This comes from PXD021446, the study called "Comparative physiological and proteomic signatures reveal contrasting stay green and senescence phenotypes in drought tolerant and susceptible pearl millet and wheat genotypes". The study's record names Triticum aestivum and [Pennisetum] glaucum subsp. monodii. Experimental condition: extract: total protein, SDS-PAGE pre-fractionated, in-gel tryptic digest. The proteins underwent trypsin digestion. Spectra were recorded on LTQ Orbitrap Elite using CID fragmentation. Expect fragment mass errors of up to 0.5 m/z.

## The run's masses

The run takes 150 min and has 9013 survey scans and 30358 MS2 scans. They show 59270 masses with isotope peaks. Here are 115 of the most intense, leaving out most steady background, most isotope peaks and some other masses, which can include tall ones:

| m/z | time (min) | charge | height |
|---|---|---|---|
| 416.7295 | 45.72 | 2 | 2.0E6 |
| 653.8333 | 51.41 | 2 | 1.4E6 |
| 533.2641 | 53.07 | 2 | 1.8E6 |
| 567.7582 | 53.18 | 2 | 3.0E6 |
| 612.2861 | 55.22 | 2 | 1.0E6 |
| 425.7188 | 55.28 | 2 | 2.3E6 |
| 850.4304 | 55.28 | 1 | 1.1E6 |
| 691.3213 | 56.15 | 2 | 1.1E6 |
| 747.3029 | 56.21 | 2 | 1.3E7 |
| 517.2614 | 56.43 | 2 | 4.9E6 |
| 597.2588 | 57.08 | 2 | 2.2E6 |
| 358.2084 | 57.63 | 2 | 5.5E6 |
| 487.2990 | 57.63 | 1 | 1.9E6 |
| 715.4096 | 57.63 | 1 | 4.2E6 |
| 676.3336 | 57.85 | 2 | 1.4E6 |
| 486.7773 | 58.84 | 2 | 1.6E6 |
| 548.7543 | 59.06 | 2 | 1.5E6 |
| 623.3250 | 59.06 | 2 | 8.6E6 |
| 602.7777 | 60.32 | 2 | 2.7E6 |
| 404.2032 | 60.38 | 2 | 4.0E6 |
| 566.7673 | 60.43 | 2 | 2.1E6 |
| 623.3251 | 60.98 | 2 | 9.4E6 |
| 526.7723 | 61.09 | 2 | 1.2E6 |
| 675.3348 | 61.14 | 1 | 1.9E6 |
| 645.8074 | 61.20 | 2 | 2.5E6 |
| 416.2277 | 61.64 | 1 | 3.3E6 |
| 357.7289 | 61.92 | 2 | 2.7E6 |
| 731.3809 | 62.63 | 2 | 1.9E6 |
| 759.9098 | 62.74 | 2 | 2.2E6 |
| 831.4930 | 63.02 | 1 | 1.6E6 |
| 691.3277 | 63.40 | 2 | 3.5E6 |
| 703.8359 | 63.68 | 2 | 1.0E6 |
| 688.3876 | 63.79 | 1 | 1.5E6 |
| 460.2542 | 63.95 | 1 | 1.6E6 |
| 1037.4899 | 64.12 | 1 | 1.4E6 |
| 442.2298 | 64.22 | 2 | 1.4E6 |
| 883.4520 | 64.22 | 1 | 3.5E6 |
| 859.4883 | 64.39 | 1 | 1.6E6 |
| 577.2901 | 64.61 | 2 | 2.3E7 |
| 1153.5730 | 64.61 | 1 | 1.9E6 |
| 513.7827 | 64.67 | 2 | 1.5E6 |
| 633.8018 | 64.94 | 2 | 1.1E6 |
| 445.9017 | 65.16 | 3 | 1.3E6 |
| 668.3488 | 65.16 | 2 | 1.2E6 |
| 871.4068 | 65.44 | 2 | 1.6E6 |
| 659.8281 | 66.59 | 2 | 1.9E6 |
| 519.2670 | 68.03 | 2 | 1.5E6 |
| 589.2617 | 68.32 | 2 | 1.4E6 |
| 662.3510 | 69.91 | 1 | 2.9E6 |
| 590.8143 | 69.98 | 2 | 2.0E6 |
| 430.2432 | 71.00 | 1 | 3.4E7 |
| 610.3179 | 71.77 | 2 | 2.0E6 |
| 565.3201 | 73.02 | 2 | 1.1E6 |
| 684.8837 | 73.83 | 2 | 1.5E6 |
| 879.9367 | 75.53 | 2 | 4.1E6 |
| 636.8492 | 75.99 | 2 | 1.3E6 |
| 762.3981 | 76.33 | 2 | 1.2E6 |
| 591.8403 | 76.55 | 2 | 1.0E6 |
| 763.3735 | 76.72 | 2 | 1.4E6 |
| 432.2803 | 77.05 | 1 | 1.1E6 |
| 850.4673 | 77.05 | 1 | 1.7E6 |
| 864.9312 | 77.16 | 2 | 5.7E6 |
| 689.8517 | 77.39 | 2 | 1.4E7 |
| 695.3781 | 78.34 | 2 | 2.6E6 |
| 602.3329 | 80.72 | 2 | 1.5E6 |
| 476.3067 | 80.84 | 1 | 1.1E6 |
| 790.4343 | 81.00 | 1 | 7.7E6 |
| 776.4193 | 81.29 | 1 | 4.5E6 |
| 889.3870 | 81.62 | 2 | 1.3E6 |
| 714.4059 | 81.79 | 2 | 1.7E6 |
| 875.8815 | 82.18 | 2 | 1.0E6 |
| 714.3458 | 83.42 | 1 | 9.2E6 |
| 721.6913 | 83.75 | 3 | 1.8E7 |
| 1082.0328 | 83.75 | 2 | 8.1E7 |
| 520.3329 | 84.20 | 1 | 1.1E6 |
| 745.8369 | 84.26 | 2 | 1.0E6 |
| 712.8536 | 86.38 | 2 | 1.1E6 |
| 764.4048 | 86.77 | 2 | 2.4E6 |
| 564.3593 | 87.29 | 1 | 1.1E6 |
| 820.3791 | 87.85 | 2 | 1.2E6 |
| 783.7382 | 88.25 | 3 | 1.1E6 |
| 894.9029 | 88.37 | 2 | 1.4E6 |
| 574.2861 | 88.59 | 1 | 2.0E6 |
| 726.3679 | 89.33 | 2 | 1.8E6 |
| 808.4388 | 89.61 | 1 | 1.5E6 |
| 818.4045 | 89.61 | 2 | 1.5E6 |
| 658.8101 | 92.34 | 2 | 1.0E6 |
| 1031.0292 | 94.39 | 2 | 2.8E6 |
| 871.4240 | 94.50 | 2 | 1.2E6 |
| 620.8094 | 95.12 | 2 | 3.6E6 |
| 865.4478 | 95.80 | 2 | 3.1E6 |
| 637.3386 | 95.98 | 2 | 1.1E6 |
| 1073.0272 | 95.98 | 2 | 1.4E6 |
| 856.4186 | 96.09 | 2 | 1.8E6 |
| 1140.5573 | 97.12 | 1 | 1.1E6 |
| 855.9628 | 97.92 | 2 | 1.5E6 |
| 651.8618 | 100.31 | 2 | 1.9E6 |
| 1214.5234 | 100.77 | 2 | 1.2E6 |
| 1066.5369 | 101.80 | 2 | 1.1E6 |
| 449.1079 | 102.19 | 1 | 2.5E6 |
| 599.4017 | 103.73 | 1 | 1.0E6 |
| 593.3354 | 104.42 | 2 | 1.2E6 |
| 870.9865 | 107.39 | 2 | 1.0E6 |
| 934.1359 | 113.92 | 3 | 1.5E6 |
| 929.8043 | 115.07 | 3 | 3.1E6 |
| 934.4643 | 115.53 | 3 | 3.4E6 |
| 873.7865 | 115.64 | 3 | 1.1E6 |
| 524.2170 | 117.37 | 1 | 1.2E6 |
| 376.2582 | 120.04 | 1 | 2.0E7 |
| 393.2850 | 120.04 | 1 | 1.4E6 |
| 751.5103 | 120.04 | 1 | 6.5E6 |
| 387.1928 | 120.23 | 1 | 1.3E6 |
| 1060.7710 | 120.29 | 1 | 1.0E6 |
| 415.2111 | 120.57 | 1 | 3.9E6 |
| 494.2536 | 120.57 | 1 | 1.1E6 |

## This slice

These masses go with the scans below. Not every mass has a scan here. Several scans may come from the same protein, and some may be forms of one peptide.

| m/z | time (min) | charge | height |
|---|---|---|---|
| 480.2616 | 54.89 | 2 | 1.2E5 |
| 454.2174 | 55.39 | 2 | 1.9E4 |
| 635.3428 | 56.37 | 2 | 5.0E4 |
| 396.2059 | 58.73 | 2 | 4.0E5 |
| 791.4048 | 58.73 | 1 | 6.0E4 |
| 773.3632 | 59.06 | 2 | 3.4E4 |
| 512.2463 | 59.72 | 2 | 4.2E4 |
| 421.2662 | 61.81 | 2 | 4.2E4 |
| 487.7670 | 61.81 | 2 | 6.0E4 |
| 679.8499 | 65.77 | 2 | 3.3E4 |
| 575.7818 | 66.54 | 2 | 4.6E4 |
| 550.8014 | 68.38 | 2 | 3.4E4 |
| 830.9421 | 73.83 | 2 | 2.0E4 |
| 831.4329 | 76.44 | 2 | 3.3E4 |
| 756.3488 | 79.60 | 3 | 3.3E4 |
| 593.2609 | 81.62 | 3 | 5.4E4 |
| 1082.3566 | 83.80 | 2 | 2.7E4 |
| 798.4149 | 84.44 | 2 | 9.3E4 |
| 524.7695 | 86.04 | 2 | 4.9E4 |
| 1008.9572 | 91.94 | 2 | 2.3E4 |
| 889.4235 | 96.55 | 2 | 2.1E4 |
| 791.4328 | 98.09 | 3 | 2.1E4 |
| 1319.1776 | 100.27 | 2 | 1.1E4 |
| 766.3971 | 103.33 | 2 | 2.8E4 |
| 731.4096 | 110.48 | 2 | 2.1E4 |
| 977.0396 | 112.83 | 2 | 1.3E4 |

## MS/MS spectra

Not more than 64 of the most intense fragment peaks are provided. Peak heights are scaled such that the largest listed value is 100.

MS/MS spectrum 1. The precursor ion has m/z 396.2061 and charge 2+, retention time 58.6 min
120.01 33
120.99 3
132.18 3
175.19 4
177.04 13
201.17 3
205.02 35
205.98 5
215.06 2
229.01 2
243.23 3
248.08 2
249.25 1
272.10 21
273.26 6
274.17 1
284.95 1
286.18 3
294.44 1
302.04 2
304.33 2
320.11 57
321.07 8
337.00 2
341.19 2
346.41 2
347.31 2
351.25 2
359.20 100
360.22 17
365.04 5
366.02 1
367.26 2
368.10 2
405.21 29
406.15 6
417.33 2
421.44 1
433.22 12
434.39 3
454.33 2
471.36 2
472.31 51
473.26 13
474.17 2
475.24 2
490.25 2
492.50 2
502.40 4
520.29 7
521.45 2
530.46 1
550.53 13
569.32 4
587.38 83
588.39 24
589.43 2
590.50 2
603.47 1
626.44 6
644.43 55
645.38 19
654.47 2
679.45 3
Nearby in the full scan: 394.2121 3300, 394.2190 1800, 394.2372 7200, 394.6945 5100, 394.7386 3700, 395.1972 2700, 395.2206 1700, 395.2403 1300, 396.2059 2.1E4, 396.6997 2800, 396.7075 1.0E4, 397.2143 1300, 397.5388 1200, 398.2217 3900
Peak identities: {"175.19": "y1", "272.10": "y2", "359.20": "y3", "472.31": "y4", "587.38": "y5", "644.43": "y6", "205.02": "b2", "320.11": "b3", "433.22": "b4", "520.29": "b5", "341.19": "y3-H2O", "454.33": "y4-H2O", "569.32": "y5-H2O", "626.44": "y6-H2O", "177.04": "a2", "405.21": "a4", "360.22": "y3 isotope", "434.39": "b4 isotope", "473.26": "y4 isotope", "521.45": "b5 isotope", "588.39": "y5 isotope", "645.38": "y6 isotope"}
Peptide call: FGDLSPR 99%

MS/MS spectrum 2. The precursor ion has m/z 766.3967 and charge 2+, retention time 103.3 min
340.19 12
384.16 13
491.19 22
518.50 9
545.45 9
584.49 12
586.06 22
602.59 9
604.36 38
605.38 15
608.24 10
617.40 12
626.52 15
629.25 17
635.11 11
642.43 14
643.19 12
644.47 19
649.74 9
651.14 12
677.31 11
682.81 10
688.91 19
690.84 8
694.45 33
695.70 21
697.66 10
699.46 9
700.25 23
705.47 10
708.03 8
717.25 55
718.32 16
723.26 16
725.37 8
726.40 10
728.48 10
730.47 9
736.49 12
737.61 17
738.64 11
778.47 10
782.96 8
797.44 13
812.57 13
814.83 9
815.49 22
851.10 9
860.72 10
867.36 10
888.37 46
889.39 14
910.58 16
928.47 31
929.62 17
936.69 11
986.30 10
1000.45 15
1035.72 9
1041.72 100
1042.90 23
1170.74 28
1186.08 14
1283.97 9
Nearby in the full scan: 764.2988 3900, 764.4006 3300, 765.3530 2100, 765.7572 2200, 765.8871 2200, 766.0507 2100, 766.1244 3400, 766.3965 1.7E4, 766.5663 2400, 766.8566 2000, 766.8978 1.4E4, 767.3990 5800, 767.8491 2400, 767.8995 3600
Peak identities: {"491.19": "y4", "604.36": "y5", "888.37": "y7", "545.45": "b6", "644.47": "b7", "815.49": "b8", "928.47": "b9", "1041.72": "b10", "1170.74": "b11", "1283.97": "b12", "699.46": "y6-H2O", "797.44": "b8-H2O", "910.58": "b9-H2O", "717.25": "y6 or y13^2+", "605.38": "y5 isotope", "889.39": "y7 isotope", "929.62": "b9 isotope", "1042.90": "b10 isotope"}
Peptide call: VGDSSVVK(carb)IIELDD 90%

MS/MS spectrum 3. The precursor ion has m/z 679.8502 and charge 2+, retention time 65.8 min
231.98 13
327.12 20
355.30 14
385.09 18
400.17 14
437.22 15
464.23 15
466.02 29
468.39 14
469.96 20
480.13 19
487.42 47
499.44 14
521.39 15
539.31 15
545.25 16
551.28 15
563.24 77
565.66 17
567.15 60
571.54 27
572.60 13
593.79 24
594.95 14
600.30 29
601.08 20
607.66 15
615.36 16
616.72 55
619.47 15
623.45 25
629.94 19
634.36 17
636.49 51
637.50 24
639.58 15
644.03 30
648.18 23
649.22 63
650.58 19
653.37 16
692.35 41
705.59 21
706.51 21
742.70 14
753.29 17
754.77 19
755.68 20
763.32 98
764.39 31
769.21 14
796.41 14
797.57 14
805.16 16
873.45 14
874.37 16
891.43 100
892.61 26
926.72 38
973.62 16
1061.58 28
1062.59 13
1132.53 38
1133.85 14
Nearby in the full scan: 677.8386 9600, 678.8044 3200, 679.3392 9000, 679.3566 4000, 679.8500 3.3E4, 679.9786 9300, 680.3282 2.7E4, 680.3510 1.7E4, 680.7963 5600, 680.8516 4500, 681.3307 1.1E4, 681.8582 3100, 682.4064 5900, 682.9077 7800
Peak identities: {"563.24": "y5", "692.35": "y6", "763.32": "y7", "891.43": "y8", "1061.58": "y10", "1132.53": "y11", "567.15": "y11^2+", "623.45": "y12^2+", "355.30": "b4", "468.39": "b5", "796.41": "b8", "545.25": "y5-H2O", "874.37": "y8-NH3", "764.39": "y7 isotope", "892.61": "y8 isotope", "1062.59": "y10 isotope"}
Peptide call: ILAGLQAEGDESR 99%

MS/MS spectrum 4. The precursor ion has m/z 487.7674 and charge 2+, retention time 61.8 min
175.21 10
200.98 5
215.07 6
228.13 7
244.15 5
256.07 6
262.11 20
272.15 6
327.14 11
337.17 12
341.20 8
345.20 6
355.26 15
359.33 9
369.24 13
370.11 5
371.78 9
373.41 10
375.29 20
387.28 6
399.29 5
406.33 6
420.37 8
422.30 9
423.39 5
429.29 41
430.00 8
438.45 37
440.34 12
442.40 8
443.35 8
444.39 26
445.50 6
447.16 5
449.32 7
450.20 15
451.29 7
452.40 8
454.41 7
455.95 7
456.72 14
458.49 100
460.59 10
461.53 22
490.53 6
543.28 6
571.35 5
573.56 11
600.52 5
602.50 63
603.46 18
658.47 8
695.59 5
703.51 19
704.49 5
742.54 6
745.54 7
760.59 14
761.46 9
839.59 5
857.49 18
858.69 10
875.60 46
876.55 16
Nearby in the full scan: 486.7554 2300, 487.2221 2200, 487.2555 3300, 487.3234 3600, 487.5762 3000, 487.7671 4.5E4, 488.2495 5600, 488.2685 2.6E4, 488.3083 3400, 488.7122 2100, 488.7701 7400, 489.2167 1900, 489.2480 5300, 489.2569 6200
Peak identities: {"175.21": "y1", "262.11": "y2", "375.29": "y3", "602.50": "y5", "703.51": "y6", "760.59": "y7", "875.60": "y8", "438.45": "y8^2+", "215.07": "b2", "272.15": "b3", "373.41": "b4", "600.52": "b6", "742.54": "y7-H2O", "429.29": "y8-H2O^2+", "355.26": "b4-H2O", "695.59": "b7-H2O", "603.46": "y5 isotope", "704.49": "y6 isotope", "761.46": "y7 isotope", "876.55": "y8 isotope"}
Peptide call: VN(deam)GTINLSR 99%

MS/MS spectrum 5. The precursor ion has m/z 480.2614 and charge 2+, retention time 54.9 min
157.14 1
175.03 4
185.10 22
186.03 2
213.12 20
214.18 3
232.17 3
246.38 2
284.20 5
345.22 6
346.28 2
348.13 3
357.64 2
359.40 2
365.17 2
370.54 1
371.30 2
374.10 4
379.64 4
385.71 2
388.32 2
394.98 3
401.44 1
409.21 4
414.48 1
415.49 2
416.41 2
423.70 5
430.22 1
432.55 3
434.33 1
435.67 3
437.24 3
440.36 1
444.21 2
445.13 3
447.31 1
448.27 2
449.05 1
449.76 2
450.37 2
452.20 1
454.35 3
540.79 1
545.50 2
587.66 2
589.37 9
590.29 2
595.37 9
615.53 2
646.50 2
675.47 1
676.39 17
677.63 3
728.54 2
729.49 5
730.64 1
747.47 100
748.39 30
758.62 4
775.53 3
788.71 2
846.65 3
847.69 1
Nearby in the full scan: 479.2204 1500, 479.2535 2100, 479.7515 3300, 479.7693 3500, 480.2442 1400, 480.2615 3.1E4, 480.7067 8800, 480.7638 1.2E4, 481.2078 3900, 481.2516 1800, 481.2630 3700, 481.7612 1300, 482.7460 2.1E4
Peak identities: {"175.03": "y1", "232.17": "y2", "345.22": "y3", "589.37": "y5", "676.39": "y6", "747.47": "y7", "423.70": "y8^2+", "213.12": "b2", "284.20": "b3", "728.54": "b7", "185.10": "a2", "590.29": "y5 isotope", "748.39": "y7 isotope"}
Peptide call: IVASEDIGR 99%

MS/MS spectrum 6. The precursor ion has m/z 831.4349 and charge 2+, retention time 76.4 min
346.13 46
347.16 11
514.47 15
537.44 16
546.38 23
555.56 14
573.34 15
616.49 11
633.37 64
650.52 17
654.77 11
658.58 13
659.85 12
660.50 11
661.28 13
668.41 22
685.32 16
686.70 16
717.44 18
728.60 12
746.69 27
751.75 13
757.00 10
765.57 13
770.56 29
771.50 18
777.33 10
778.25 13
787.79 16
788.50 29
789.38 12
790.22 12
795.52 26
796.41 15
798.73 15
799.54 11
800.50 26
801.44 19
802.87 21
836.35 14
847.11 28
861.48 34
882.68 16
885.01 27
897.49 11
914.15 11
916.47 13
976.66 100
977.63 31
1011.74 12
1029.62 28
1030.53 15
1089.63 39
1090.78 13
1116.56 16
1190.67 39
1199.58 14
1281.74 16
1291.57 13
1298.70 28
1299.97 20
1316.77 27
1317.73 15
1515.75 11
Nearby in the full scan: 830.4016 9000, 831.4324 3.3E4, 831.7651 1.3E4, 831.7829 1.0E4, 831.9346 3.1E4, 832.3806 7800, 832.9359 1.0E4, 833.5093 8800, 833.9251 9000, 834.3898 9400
Peak identities: {"346.13": "y3", "546.38": "y5", "633.37": "y6", "861.48": "y8", "976.66": "y9", "1089.63": "y10", "1190.67": "y11", "573.34": "b6", "916.47": "b9", "1029.62": "b10", "1116.56": "b11", "1316.77": "b13", "1515.75": "b15", "668.41": "b7-H2O", "1199.58": "b12-H2O", "1298.70": "b13-H2O", "977.63": "y9 isotope", "1030.53": "b10 isotope", "1090.78": "y10 isotope", "1317.73": "b13 isotope"}
Peptide call: AVEATTLDDISTVAQK 99%

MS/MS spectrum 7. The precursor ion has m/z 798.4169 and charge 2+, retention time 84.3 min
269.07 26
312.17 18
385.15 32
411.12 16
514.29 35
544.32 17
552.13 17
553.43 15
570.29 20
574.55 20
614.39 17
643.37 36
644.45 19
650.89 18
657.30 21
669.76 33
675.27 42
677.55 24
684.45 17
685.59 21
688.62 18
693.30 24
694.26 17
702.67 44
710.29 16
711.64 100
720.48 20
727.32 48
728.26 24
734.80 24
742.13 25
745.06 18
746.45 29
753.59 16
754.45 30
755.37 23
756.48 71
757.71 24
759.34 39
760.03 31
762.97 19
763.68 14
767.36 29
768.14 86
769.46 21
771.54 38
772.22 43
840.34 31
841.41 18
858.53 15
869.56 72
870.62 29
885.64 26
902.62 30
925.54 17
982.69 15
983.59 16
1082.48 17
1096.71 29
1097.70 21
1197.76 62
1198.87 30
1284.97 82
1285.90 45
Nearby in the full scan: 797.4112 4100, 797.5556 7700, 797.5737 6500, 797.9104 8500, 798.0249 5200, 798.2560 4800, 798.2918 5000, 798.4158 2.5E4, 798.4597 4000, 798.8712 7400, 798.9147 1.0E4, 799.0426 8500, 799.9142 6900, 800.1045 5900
Peak identities: {"385.15": "y3", "514.29": "y4", "643.37": "y5", "756.48": "y6", "869.56": "y7", "982.69": "y8", "1096.71": "y9", "1197.76": "y10", "312.17": "b2", "614.39": "b5", "727.32": "b6", "840.34": "b7", "1082.48": "b9", "710.29": "b6-NH3", "925.54": "a8", "711.64": "y12^2+ or b12^2+", "644.45": "y5 isotope", "728.26": "b6 isotope", "841.41": "b7 isotope", "870.62": "y7 isotope", "1097.70": "y9 isotope", "1198.87": "y10 isotope"}
Peptide call: (carb)-MHSTNLLLEEPIR 85%

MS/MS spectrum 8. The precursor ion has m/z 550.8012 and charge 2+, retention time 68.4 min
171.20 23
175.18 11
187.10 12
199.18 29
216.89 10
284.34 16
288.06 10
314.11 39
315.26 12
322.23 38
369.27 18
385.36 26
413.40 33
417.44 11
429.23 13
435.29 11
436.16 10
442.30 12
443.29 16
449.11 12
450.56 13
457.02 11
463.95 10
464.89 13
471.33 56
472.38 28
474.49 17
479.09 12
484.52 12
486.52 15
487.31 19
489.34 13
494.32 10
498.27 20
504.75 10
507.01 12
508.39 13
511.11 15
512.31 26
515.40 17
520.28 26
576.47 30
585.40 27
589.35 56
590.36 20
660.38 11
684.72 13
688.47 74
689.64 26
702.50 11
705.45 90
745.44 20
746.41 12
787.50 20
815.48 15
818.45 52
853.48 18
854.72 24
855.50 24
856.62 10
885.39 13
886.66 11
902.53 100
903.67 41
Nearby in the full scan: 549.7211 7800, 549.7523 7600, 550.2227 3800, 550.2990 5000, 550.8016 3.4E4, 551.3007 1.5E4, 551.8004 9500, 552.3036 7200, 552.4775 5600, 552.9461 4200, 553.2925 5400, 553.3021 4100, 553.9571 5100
Peak identities: {"175.18": "y1", "589.35": "y5", "688.47": "y6", "787.50": "y7", "902.53": "y8", "199.18": "b2", "314.11": "b3", "413.40": "b4", "512.31": "b5", "494.32": "b5-H2O", "171.20": "a2", "385.36": "a4 or y7-H2O^2+", "590.36": "y5 isotope", "689.64": "y6 isotope", "903.67": "y8 isotope"}
Peptide call: VVDVVDEAVR 99%

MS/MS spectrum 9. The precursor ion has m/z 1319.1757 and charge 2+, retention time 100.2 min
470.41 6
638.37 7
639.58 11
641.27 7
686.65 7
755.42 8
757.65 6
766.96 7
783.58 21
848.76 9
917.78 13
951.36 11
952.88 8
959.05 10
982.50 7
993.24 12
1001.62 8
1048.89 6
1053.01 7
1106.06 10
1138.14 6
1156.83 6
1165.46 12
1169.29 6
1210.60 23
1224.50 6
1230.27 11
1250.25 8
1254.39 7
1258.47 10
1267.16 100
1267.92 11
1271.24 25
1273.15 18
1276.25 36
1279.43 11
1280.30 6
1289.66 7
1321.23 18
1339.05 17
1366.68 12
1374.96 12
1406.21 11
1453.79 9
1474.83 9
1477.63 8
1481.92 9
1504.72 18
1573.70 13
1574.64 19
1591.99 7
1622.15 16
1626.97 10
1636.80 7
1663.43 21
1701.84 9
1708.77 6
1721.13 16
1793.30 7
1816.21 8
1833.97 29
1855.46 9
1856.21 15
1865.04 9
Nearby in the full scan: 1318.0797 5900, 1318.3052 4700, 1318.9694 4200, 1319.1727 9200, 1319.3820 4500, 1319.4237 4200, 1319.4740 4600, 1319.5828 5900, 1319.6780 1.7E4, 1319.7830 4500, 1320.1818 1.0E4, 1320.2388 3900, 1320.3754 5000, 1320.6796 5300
Peak identities: {"1374.96": "y14", "783.58": "b7", "1591.99": "b15", "1573.70": "b15-H2O", "1574.64": "b15-NH3", "1701.84": "b17-H2O", "641.27": "a6", "755.42": "a7"}
Peptide call: NVAQQQNPNAPTSQLAGLTLSDGIIS 50%

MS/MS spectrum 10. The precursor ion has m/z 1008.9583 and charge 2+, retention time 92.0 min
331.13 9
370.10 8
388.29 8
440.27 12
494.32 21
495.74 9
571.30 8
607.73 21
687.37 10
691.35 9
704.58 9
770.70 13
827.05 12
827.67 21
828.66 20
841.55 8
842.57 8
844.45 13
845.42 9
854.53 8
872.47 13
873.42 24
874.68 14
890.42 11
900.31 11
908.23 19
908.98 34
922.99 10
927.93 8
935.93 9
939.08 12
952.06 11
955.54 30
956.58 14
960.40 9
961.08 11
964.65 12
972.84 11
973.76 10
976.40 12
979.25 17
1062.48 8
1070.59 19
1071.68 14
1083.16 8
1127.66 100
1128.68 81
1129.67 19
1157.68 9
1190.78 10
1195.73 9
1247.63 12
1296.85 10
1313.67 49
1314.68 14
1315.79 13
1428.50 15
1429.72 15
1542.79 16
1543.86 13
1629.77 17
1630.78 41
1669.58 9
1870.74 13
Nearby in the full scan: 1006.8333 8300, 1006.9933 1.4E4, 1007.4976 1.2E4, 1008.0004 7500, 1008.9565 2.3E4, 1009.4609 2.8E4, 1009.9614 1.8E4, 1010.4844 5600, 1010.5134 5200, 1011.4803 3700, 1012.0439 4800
Peak identities: {"331.13": "y3", "494.32": "y4", "770.70": "y6", "827.67": "y7", "955.54": "y8", "1070.59": "y9", "1127.66": "y10", "1313.67": "y11", "1428.50": "y12", "1542.79": "y13", "1629.77": "y14", "952.06": "y16^2+", "388.29": "b3", "890.42": "b7", "1062.48": "b9", "1247.63": "b11", "1870.74": "b16", "370.10": "b3-H2O", "571.30": "b5-H2O", "687.37": "b6-NH3", "872.47": "b7-H2O", "873.42": "b7-NH3", "1669.58": "b14-NH3", "956.58": "y8 isotope", "1071.68": "y9 isotope", "1128.68": "y10 isotope", "1314.68": "y11 isotope", "1543.86": "y13 isotope"}
Peptide call: NSWSNDWGDQGYIYLAK 99%

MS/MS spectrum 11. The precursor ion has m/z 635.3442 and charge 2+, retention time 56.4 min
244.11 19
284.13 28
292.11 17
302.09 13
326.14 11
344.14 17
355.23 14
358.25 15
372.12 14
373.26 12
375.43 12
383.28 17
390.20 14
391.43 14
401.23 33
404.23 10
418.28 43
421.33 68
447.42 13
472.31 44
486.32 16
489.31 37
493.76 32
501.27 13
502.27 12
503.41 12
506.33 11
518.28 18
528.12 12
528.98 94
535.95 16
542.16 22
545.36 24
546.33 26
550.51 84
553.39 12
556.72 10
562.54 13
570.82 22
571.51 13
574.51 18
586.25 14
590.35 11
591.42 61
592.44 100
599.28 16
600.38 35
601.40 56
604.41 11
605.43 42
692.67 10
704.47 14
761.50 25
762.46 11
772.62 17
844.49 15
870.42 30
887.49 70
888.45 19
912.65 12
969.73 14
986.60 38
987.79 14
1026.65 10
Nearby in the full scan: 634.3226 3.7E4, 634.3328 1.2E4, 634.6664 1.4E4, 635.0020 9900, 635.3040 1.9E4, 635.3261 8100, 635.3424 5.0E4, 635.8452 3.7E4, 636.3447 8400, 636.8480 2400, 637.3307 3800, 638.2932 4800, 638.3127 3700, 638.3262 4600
Peak identities: {"244.11": "y2", "358.25": "y3", "486.32": "y4", "601.40": "y5", "772.62": "y6", "887.49": "y7", "986.60": "y8", "493.76": "y8^2+", "550.51": "y9^2+", "284.13": "b3", "383.28": "b4", "912.65": "b8", "1026.65": "b9", "870.42": "y7-NH3", "888.45": "y7 isotope", "987.79": "y8 isotope"}
Peptide call: AVLVDK(carb)DQNPK 90%

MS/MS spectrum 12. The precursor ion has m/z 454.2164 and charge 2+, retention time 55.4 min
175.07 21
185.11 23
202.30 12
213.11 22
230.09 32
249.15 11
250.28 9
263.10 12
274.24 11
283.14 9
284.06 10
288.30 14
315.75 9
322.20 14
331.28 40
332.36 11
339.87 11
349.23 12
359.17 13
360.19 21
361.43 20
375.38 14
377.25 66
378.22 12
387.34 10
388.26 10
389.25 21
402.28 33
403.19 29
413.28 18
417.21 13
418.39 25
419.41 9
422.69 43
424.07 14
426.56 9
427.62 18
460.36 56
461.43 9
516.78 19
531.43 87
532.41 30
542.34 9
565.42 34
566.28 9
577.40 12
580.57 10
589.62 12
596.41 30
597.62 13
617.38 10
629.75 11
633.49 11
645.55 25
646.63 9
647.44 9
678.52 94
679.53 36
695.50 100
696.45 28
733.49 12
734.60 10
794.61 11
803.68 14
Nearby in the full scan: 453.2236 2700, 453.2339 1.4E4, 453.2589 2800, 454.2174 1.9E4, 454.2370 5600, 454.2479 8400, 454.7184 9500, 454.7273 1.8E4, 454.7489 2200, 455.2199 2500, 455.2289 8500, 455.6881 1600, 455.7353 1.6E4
Peak identities: {"175.07": "y1", "274.24": "y2", "331.28": "y3", "460.36": "y4", "531.43": "y5", "678.52": "y6", "230.09": "b2", "377.25": "b3", "577.40": "b5", "733.49": "b7", "213.11": "b2-NH3", "359.17": "b3-H2O", "360.19": "b3-NH3", "617.38": "b6-NH3", "202.30": "a2", "349.23": "a3", "378.22": "b3 isotope", "461.43": "y4 isotope", "532.41": "y5 isotope", "679.53": "y6 isotope"}
Peptide call: NDFAEGVR 99%

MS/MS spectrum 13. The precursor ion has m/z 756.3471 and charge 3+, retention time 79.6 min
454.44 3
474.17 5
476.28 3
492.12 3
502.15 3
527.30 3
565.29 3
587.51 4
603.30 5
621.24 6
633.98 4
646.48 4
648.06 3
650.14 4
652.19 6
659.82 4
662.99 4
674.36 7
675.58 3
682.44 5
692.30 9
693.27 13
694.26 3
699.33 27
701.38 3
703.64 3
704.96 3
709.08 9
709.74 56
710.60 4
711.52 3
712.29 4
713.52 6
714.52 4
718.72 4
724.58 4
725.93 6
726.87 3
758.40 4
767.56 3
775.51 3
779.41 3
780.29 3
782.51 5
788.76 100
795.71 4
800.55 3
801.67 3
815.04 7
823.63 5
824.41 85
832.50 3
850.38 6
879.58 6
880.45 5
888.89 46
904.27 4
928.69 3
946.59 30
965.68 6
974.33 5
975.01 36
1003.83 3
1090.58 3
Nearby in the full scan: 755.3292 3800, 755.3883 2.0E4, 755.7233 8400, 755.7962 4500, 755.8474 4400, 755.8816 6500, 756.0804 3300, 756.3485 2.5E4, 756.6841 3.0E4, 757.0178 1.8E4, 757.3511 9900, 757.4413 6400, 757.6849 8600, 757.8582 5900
Peak identities: {"646.48": "y5", "775.51": "y6", "1090.58": "y9", "709.74": "y12^2+", "788.76": "y14^2+", "824.41": "y15^2+", "888.89": "y16^2+", "699.33": "y19^3+", "492.12": "b5", "621.24": "b6", "692.30": "b7", "850.38": "b9", "693.27": "y19-H2O^3+"}
Peptide call: GDFGDEASAPTESDIEETLKR 99%

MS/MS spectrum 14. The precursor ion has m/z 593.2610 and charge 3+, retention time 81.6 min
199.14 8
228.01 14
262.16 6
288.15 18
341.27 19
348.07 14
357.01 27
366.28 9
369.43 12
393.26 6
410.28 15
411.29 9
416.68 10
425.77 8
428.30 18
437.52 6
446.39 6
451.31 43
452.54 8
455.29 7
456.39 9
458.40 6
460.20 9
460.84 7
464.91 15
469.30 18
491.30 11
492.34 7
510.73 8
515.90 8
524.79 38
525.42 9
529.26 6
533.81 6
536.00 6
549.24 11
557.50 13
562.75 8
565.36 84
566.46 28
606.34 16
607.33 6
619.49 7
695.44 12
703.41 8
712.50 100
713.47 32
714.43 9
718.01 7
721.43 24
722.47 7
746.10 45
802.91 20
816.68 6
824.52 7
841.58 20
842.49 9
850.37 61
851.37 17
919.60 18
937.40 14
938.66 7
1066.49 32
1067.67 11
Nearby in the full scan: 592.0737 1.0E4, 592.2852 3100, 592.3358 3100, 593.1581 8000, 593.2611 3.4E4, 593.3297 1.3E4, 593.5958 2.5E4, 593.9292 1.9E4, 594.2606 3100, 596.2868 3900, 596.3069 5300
Peak identities: no assignments
Peptide call: no reliable match

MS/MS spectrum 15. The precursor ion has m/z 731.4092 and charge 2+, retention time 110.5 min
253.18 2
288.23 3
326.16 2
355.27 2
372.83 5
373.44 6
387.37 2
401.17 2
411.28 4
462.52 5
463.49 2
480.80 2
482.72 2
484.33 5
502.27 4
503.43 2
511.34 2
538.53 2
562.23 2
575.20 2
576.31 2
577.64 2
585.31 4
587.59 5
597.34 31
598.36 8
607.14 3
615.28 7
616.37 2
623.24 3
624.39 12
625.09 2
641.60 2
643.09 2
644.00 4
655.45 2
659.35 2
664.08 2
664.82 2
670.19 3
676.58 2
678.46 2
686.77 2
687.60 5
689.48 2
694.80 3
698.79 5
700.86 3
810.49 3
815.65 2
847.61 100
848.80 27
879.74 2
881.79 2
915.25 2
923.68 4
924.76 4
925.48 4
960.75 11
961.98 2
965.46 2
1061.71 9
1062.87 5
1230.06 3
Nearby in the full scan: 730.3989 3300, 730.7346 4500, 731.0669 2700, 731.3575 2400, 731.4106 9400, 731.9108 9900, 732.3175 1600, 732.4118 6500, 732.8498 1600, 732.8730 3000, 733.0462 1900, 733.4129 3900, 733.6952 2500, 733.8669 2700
Peak identities: {"288.23": "y2", "387.37": "y3", "587.59": "y5", "847.61": "y7", "960.75": "y8", "1061.71": "y9", "624.39": "y10^2+", "502.27": "b4", "484.33": "b4-H2O", "597.34": "b5-H2O", "503.43": "b4 isotope", "848.80": "y7 isotope", "1062.87": "y9 isotope"}
Peptide call: DVWTLPYSLVLR 99%

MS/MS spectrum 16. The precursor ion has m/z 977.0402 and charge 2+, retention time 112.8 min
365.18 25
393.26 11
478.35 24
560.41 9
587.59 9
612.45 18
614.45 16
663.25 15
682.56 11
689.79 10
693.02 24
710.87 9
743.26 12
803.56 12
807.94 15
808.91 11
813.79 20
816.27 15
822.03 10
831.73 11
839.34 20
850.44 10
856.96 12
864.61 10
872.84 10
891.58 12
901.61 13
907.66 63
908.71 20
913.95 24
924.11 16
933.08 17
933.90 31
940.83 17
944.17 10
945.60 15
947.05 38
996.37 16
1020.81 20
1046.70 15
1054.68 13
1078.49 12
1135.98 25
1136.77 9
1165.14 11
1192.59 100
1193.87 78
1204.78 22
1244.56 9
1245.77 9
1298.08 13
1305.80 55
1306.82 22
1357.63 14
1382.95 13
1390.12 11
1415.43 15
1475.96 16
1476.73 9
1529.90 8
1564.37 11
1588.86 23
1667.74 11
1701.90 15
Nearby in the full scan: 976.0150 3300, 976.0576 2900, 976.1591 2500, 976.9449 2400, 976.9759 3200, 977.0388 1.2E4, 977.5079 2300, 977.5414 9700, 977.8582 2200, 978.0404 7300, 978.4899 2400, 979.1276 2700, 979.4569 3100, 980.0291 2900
Peak identities: {"365.18": "y3", "478.35": "y4", "907.66": "y8", "1020.81": "y9", "1192.59": "y11", "1305.80": "y12", "839.34": "y15^2+", "1046.70": "b9", "1475.96": "b13", "1588.86": "b14", "803.56": "y7-NH3", "908.71": "y8 isotope", "1306.82": "y12 isotope"}
Peptide call: EFLSK(carb)LGDLSQTLIFAK 85%

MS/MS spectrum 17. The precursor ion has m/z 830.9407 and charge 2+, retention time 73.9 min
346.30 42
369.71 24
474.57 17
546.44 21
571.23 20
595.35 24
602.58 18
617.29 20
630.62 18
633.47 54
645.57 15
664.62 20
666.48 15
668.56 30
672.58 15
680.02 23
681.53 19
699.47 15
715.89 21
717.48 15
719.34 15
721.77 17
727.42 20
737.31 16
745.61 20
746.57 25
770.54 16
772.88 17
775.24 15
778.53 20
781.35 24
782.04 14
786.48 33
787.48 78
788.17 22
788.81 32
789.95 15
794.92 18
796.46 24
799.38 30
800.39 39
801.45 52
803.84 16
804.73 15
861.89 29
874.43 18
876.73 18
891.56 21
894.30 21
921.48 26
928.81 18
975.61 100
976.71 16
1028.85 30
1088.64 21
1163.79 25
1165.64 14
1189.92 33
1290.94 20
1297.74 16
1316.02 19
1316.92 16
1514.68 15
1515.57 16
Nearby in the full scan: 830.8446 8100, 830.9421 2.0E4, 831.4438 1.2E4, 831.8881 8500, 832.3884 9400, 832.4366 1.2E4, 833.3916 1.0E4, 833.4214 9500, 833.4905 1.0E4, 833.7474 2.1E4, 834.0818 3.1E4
Peak identities: {"346.30": "y3", "546.44": "y5", "633.47": "y6", "746.57": "y7", "975.61": "y9", "1088.64": "y10", "1189.92": "y11", "595.35": "y11^2+", "1290.94": "y12", "681.53": "y13^2+", "800.39": "b8", "786.48": "y15-H2O^2+", "668.56": "b7-H2O", "1297.74": "b13-H2O", "976.71": "y9 isotope"}
Peptide call: AVEATTLNDISTVAQK 99%

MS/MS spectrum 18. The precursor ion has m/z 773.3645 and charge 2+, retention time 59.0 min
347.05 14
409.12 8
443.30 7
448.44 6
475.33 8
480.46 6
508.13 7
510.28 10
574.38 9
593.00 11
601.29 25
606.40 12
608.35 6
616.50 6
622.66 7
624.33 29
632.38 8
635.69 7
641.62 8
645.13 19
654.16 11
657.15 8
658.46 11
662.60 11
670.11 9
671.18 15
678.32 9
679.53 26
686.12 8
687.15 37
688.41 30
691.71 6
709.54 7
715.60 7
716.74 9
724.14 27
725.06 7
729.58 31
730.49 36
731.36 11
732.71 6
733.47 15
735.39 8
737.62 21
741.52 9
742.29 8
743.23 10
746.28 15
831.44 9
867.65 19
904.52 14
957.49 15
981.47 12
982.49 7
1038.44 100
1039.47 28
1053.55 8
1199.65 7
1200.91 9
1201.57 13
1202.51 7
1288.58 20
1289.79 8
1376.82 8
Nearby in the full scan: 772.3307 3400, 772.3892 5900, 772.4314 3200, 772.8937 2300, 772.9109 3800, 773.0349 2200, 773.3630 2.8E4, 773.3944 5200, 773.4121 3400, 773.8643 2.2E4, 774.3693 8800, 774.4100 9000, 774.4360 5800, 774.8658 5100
Peak identities: {"510.28": "y4", "624.33": "y5", "981.47": "y8", "1038.44": "y9", "1201.57": "y10", "601.29": "y10^2+", "1288.58": "y11", "688.41": "y12^2+", "508.13": "b5", "1199.65": "b11", "606.40": "y5-H2O", "735.39": "y6-H2O", "982.49": "y8 isotope", "1039.47": "y9 isotope", "1202.51": "y10 isotope"}
Peptide call: VASSYGNNENYLSK 99%

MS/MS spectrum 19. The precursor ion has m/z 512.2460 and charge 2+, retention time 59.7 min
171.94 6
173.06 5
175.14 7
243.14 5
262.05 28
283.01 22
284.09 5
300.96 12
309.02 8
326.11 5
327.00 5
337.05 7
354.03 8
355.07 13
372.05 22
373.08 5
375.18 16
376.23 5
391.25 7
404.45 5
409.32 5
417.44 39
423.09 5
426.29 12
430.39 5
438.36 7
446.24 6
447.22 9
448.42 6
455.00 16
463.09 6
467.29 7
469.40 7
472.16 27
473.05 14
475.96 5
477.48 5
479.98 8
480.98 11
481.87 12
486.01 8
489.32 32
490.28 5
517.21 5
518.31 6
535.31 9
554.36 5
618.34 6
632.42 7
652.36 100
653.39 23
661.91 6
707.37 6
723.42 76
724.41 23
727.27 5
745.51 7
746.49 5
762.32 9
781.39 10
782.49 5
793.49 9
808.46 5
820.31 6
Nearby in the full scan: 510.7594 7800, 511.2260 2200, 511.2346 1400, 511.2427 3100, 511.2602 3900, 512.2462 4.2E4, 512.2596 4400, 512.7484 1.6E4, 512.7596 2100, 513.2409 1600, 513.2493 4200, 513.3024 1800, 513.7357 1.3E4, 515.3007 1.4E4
Peak identities: {"175.14": "y1", "262.05": "y2", "375.18": "y3", "489.32": "y4", "652.36": "y5", "723.42": "y6", "426.29": "y7^2+", "455.00": "y8^2+", "300.96": "b3", "372.05": "b4", "535.31": "b5", "762.32": "b7", "472.16": "y4-NH3", "417.44": "y7-H2O^2+", "283.01": "b3-H2O", "354.03": "b4-H2O", "355.07": "b4-NH3", "517.21": "b5-H2O", "373.08": "b4 isotope", "376.23": "y3 isotope", "490.28": "y4 isotope", "653.39": "y5 isotope", "724.41": "y6 isotope"}
Peptide call: N(deam)GQAYNLSR 95%

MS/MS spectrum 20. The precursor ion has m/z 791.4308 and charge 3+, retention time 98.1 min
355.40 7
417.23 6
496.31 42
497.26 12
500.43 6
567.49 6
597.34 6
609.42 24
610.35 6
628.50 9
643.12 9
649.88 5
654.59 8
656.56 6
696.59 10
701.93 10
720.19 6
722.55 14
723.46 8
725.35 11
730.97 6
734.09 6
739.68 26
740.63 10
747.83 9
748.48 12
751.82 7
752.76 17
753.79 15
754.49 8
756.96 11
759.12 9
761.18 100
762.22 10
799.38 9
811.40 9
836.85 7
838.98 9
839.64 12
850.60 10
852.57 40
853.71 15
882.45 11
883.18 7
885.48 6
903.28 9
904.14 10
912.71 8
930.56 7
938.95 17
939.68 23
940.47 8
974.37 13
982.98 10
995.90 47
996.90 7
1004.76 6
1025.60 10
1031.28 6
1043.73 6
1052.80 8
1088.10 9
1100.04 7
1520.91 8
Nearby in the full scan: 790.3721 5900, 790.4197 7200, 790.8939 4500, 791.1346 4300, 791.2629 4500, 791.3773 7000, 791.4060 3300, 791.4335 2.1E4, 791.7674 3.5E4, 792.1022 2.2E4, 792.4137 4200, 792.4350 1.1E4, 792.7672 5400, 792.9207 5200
Peak identities: no assignments
Peptide call: no confident match

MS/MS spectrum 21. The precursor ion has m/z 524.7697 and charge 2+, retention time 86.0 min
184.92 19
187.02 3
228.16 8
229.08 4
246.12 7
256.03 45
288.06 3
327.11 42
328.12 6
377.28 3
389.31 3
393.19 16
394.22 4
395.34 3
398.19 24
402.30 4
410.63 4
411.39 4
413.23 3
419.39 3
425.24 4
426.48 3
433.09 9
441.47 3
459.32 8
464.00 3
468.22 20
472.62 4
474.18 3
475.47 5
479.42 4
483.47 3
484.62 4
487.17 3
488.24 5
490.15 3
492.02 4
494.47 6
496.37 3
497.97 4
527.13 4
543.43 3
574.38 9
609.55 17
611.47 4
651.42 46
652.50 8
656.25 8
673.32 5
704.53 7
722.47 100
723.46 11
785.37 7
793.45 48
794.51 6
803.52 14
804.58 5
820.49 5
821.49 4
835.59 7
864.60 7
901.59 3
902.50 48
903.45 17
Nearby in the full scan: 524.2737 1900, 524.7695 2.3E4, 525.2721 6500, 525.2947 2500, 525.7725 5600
Peak identities: {"246.12": "y2", "393.19": "y3", "651.42": "y5", "722.47": "y6", "793.45": "y7", "433.09": "y8^2+", "468.22": "y9^2+", "184.92": "b2", "256.03": "b3", "327.11": "b4", "398.19": "b5", "527.13": "b6", "656.25": "b7", "803.52": "b8", "902.50": "b9", "785.37": "b8-H2O", "228.16": "a3 or y2-H2O", "394.22": "y3 isotope", "652.50": "y5 isotope", "723.46": "y6 isotope", "794.51": "y7 isotope", "804.58": "b8 isotope", "903.45": "b9 isotope"}
Peptide call: (ac)-AAAAAEEFVK 99%

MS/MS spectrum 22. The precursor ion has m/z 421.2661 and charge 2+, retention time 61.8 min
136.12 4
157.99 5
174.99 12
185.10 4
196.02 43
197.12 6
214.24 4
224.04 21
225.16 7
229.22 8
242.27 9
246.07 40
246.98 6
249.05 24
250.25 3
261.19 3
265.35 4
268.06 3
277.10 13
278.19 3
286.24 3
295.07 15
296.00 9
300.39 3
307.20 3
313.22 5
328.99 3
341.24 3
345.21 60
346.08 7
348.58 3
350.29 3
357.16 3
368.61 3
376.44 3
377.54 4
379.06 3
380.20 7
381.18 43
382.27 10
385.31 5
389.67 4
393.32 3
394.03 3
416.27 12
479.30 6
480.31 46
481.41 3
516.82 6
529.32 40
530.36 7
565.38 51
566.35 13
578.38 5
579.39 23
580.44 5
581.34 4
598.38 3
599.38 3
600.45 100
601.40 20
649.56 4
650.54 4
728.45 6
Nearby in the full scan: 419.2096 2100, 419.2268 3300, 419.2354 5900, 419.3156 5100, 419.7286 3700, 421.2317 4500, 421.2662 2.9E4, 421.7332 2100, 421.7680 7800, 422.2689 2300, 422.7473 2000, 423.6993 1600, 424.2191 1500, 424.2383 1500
Peak identities: {"174.99": "y1", "246.07": "y2", "345.21": "y3", "416.27": "y4", "529.32": "y5", "600.45": "y6", "242.27": "b2", "313.22": "b3", "224.04": "b2-H2O", "295.07": "b3-H2O", "479.30": "b5-H2O", "480.31": "b5-NH3", "578.38": "b6-H2O", "579.39": "b6-NH3", "214.24": "a2", "481.41": "b5-NH3 isotope", "530.36": "y5 isotope", "580.44": "b6-NH3 isotope", "601.40": "y6 isotope"}
Peptide call: QLALAVAR 99%

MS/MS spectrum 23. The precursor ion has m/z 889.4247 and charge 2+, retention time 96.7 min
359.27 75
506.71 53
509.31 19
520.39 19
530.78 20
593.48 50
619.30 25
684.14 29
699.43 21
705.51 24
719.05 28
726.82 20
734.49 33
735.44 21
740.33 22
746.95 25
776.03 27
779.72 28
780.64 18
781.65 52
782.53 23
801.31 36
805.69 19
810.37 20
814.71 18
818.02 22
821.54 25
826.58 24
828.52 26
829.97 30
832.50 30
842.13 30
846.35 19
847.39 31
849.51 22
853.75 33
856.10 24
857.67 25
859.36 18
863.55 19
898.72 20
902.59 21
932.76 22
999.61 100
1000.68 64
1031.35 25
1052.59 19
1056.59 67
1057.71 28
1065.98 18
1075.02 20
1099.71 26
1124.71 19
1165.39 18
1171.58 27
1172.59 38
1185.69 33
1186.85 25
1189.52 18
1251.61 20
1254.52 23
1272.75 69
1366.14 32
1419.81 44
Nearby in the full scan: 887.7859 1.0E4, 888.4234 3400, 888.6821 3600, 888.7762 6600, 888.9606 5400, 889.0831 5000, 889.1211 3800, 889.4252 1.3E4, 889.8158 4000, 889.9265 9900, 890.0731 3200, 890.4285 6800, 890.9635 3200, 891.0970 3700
Peak identities: {"359.27": "y3", "619.30": "y5", "734.49": "y6", "805.69": "y7", "902.59": "y8", "999.61": "y9", "1056.59": "y10", "1171.58": "y11", "746.95": "y14^2+", "1272.75": "b13", "1419.81": "b14", "1254.52": "b13-H2O", "1000.68": "y9 isotope", "1057.71": "y10 isotope"}
Peptide call: DGISSFDGPPADIFPSR 99%

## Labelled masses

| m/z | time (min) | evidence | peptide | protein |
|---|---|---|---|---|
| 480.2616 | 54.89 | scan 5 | IVASEDIGR | Mitochondrial-processing peptidase subunit alpha (A0A3B5ZYX7) |
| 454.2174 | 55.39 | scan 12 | NDFAEGVR | a variant or close relative of 3-hydroxyisobutyryl-CoA hydrolase (A0A9R1LXP7) |
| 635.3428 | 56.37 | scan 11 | AVLVDK(carb)DQNPK | 3-hydroxyisobutyryl-CoA hydrolase (A0A9R1LXP7) |
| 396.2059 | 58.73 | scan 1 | FGDLSPR | a variant or close relative of Peptidase C1A papain C-terminal domain-containing protein (A0A3B6GTM4) |
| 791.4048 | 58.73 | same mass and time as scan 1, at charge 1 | FGDLSPR | a variant or close relative of Peptidase C1A papain C-terminal domain-containing protein (A0A3B6GTM4) |
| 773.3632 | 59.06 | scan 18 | VASSYGNNENYLSK | 3-hydroxyisobutyryl-CoA hydrolase (A0A9R1LXP7) |
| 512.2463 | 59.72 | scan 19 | N(deam)GQAYNLSR | protein-serine/threonine phosphatase (A0A3B6TLN4) |
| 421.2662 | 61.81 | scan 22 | QLALAVAR | Peptidase C1A papain C-terminal domain-containing protein (A0A3B6GTM4) |
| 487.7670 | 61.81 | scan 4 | VN(deam)GTINLSR | protein-serine/threonine phosphatase (A0A3B6TLN4) |
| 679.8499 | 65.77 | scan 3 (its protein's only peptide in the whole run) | ILAGLQAEGDESR | HECT-type E3 ubiquitin transferase (A0A9R1DQW0) (rests on one peptide) |
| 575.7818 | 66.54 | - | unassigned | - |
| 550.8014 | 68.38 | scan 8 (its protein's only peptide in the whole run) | VVDVVDEAVR | Uncharacterized protein (A0A3B5XWP1) (rests on one peptide) |
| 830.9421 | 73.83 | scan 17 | AVEATTLNDISTVAQK | Mitochondrial-processing peptidase subunit alpha (A0A3B5ZYX7) |
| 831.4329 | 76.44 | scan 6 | AVEATTLDDISTVAQK | Mitochondrial-processing peptidase subunit alpha (A0A3B5ZYX7) (or a close relative) |
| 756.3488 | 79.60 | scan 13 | GDFGDEASAPTESDIEETLKR | phosphoenolpyruvate carboxylase (A0A3B6NQL9) |
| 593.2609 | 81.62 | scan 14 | unassigned | - |
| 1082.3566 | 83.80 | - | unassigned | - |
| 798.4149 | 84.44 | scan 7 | (carb)-MHSTNLLLEEPIR | Pyruvate kinase (A0A9R1HU34) |
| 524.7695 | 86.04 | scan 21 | (ac)-AAAAAEEFVK | 3-hydroxyisobutyryl-CoA hydrolase (A0A9R1LXP7) |
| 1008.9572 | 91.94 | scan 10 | NSWSNDWGDQGYIYLAK | Peptidase C1A papain C-terminal domain-containing protein (A0A3B6GTM4) |
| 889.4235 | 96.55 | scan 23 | DGISSFDGPPADIFPSR | K Homology domain-containing protein (A0A9R1IQU0) |
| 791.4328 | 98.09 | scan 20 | unassigned | - |
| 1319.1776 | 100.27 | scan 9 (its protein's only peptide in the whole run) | NVAQQQNPNAPTSQLAGLTLSDGIIS (uncertain) | Polyadenylate-binding protein (A0A9R1JA22), if the peptide is right (rests on one peptide) |
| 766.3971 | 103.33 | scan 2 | VGDSSVVK(carb)IIELDD | Pyruvate kinase (A0A9R1HU34) |
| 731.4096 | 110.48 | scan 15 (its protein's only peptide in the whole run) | DVWTLPYSLVLR | ATP-grasp domain-containing protein (A0A9R1E9W7) (rests on one peptide) |
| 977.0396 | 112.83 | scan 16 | EFLSK(carb)LGDLSQTLIFAK | Pyruvate kinase (A0A9R1HU34) |

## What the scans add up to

- Scans 1, 10 and 22: 3 peptides of Peptidase C1A papain C-terminal domain-containing protein (LOC123074289, A0A3B6GTM4, Triticum aestivum) or of its close relatives.
- Scans 2, 7 and 16: 3 peptides of Pyruvate kinase (CFC21_065086, A0A9R1HU34, Triticum aestivum). These scans cover residues 1-13, 240-256 and 514-527 of its 527 residues.
- Scans 4 and 19: 2 peptides of protein-serine/threonine phosphatase (LOC123165044, A0A3B6TLN4, Triticum aestivum). These scans cover residues 188-196 and 221-229 of its 411 residues.
- Scans 5, 6 and 17: 3 peptides of Mitochondrial-processing peptidase subunit alpha (LOC123182686, A0A3B5ZYX7, Triticum aestivum). These scans cover residues 429-437 and 454-469 of its 499 residues. 1 of the peptides could also come from a close relative.
- Scans 11, 12, 18 and 21: 4 peptides of 3-hydroxyisobutyryl-CoA hydrolase (CFC21_098780, A0A9R1LXP7, Triticum aestivum) or of its close relatives.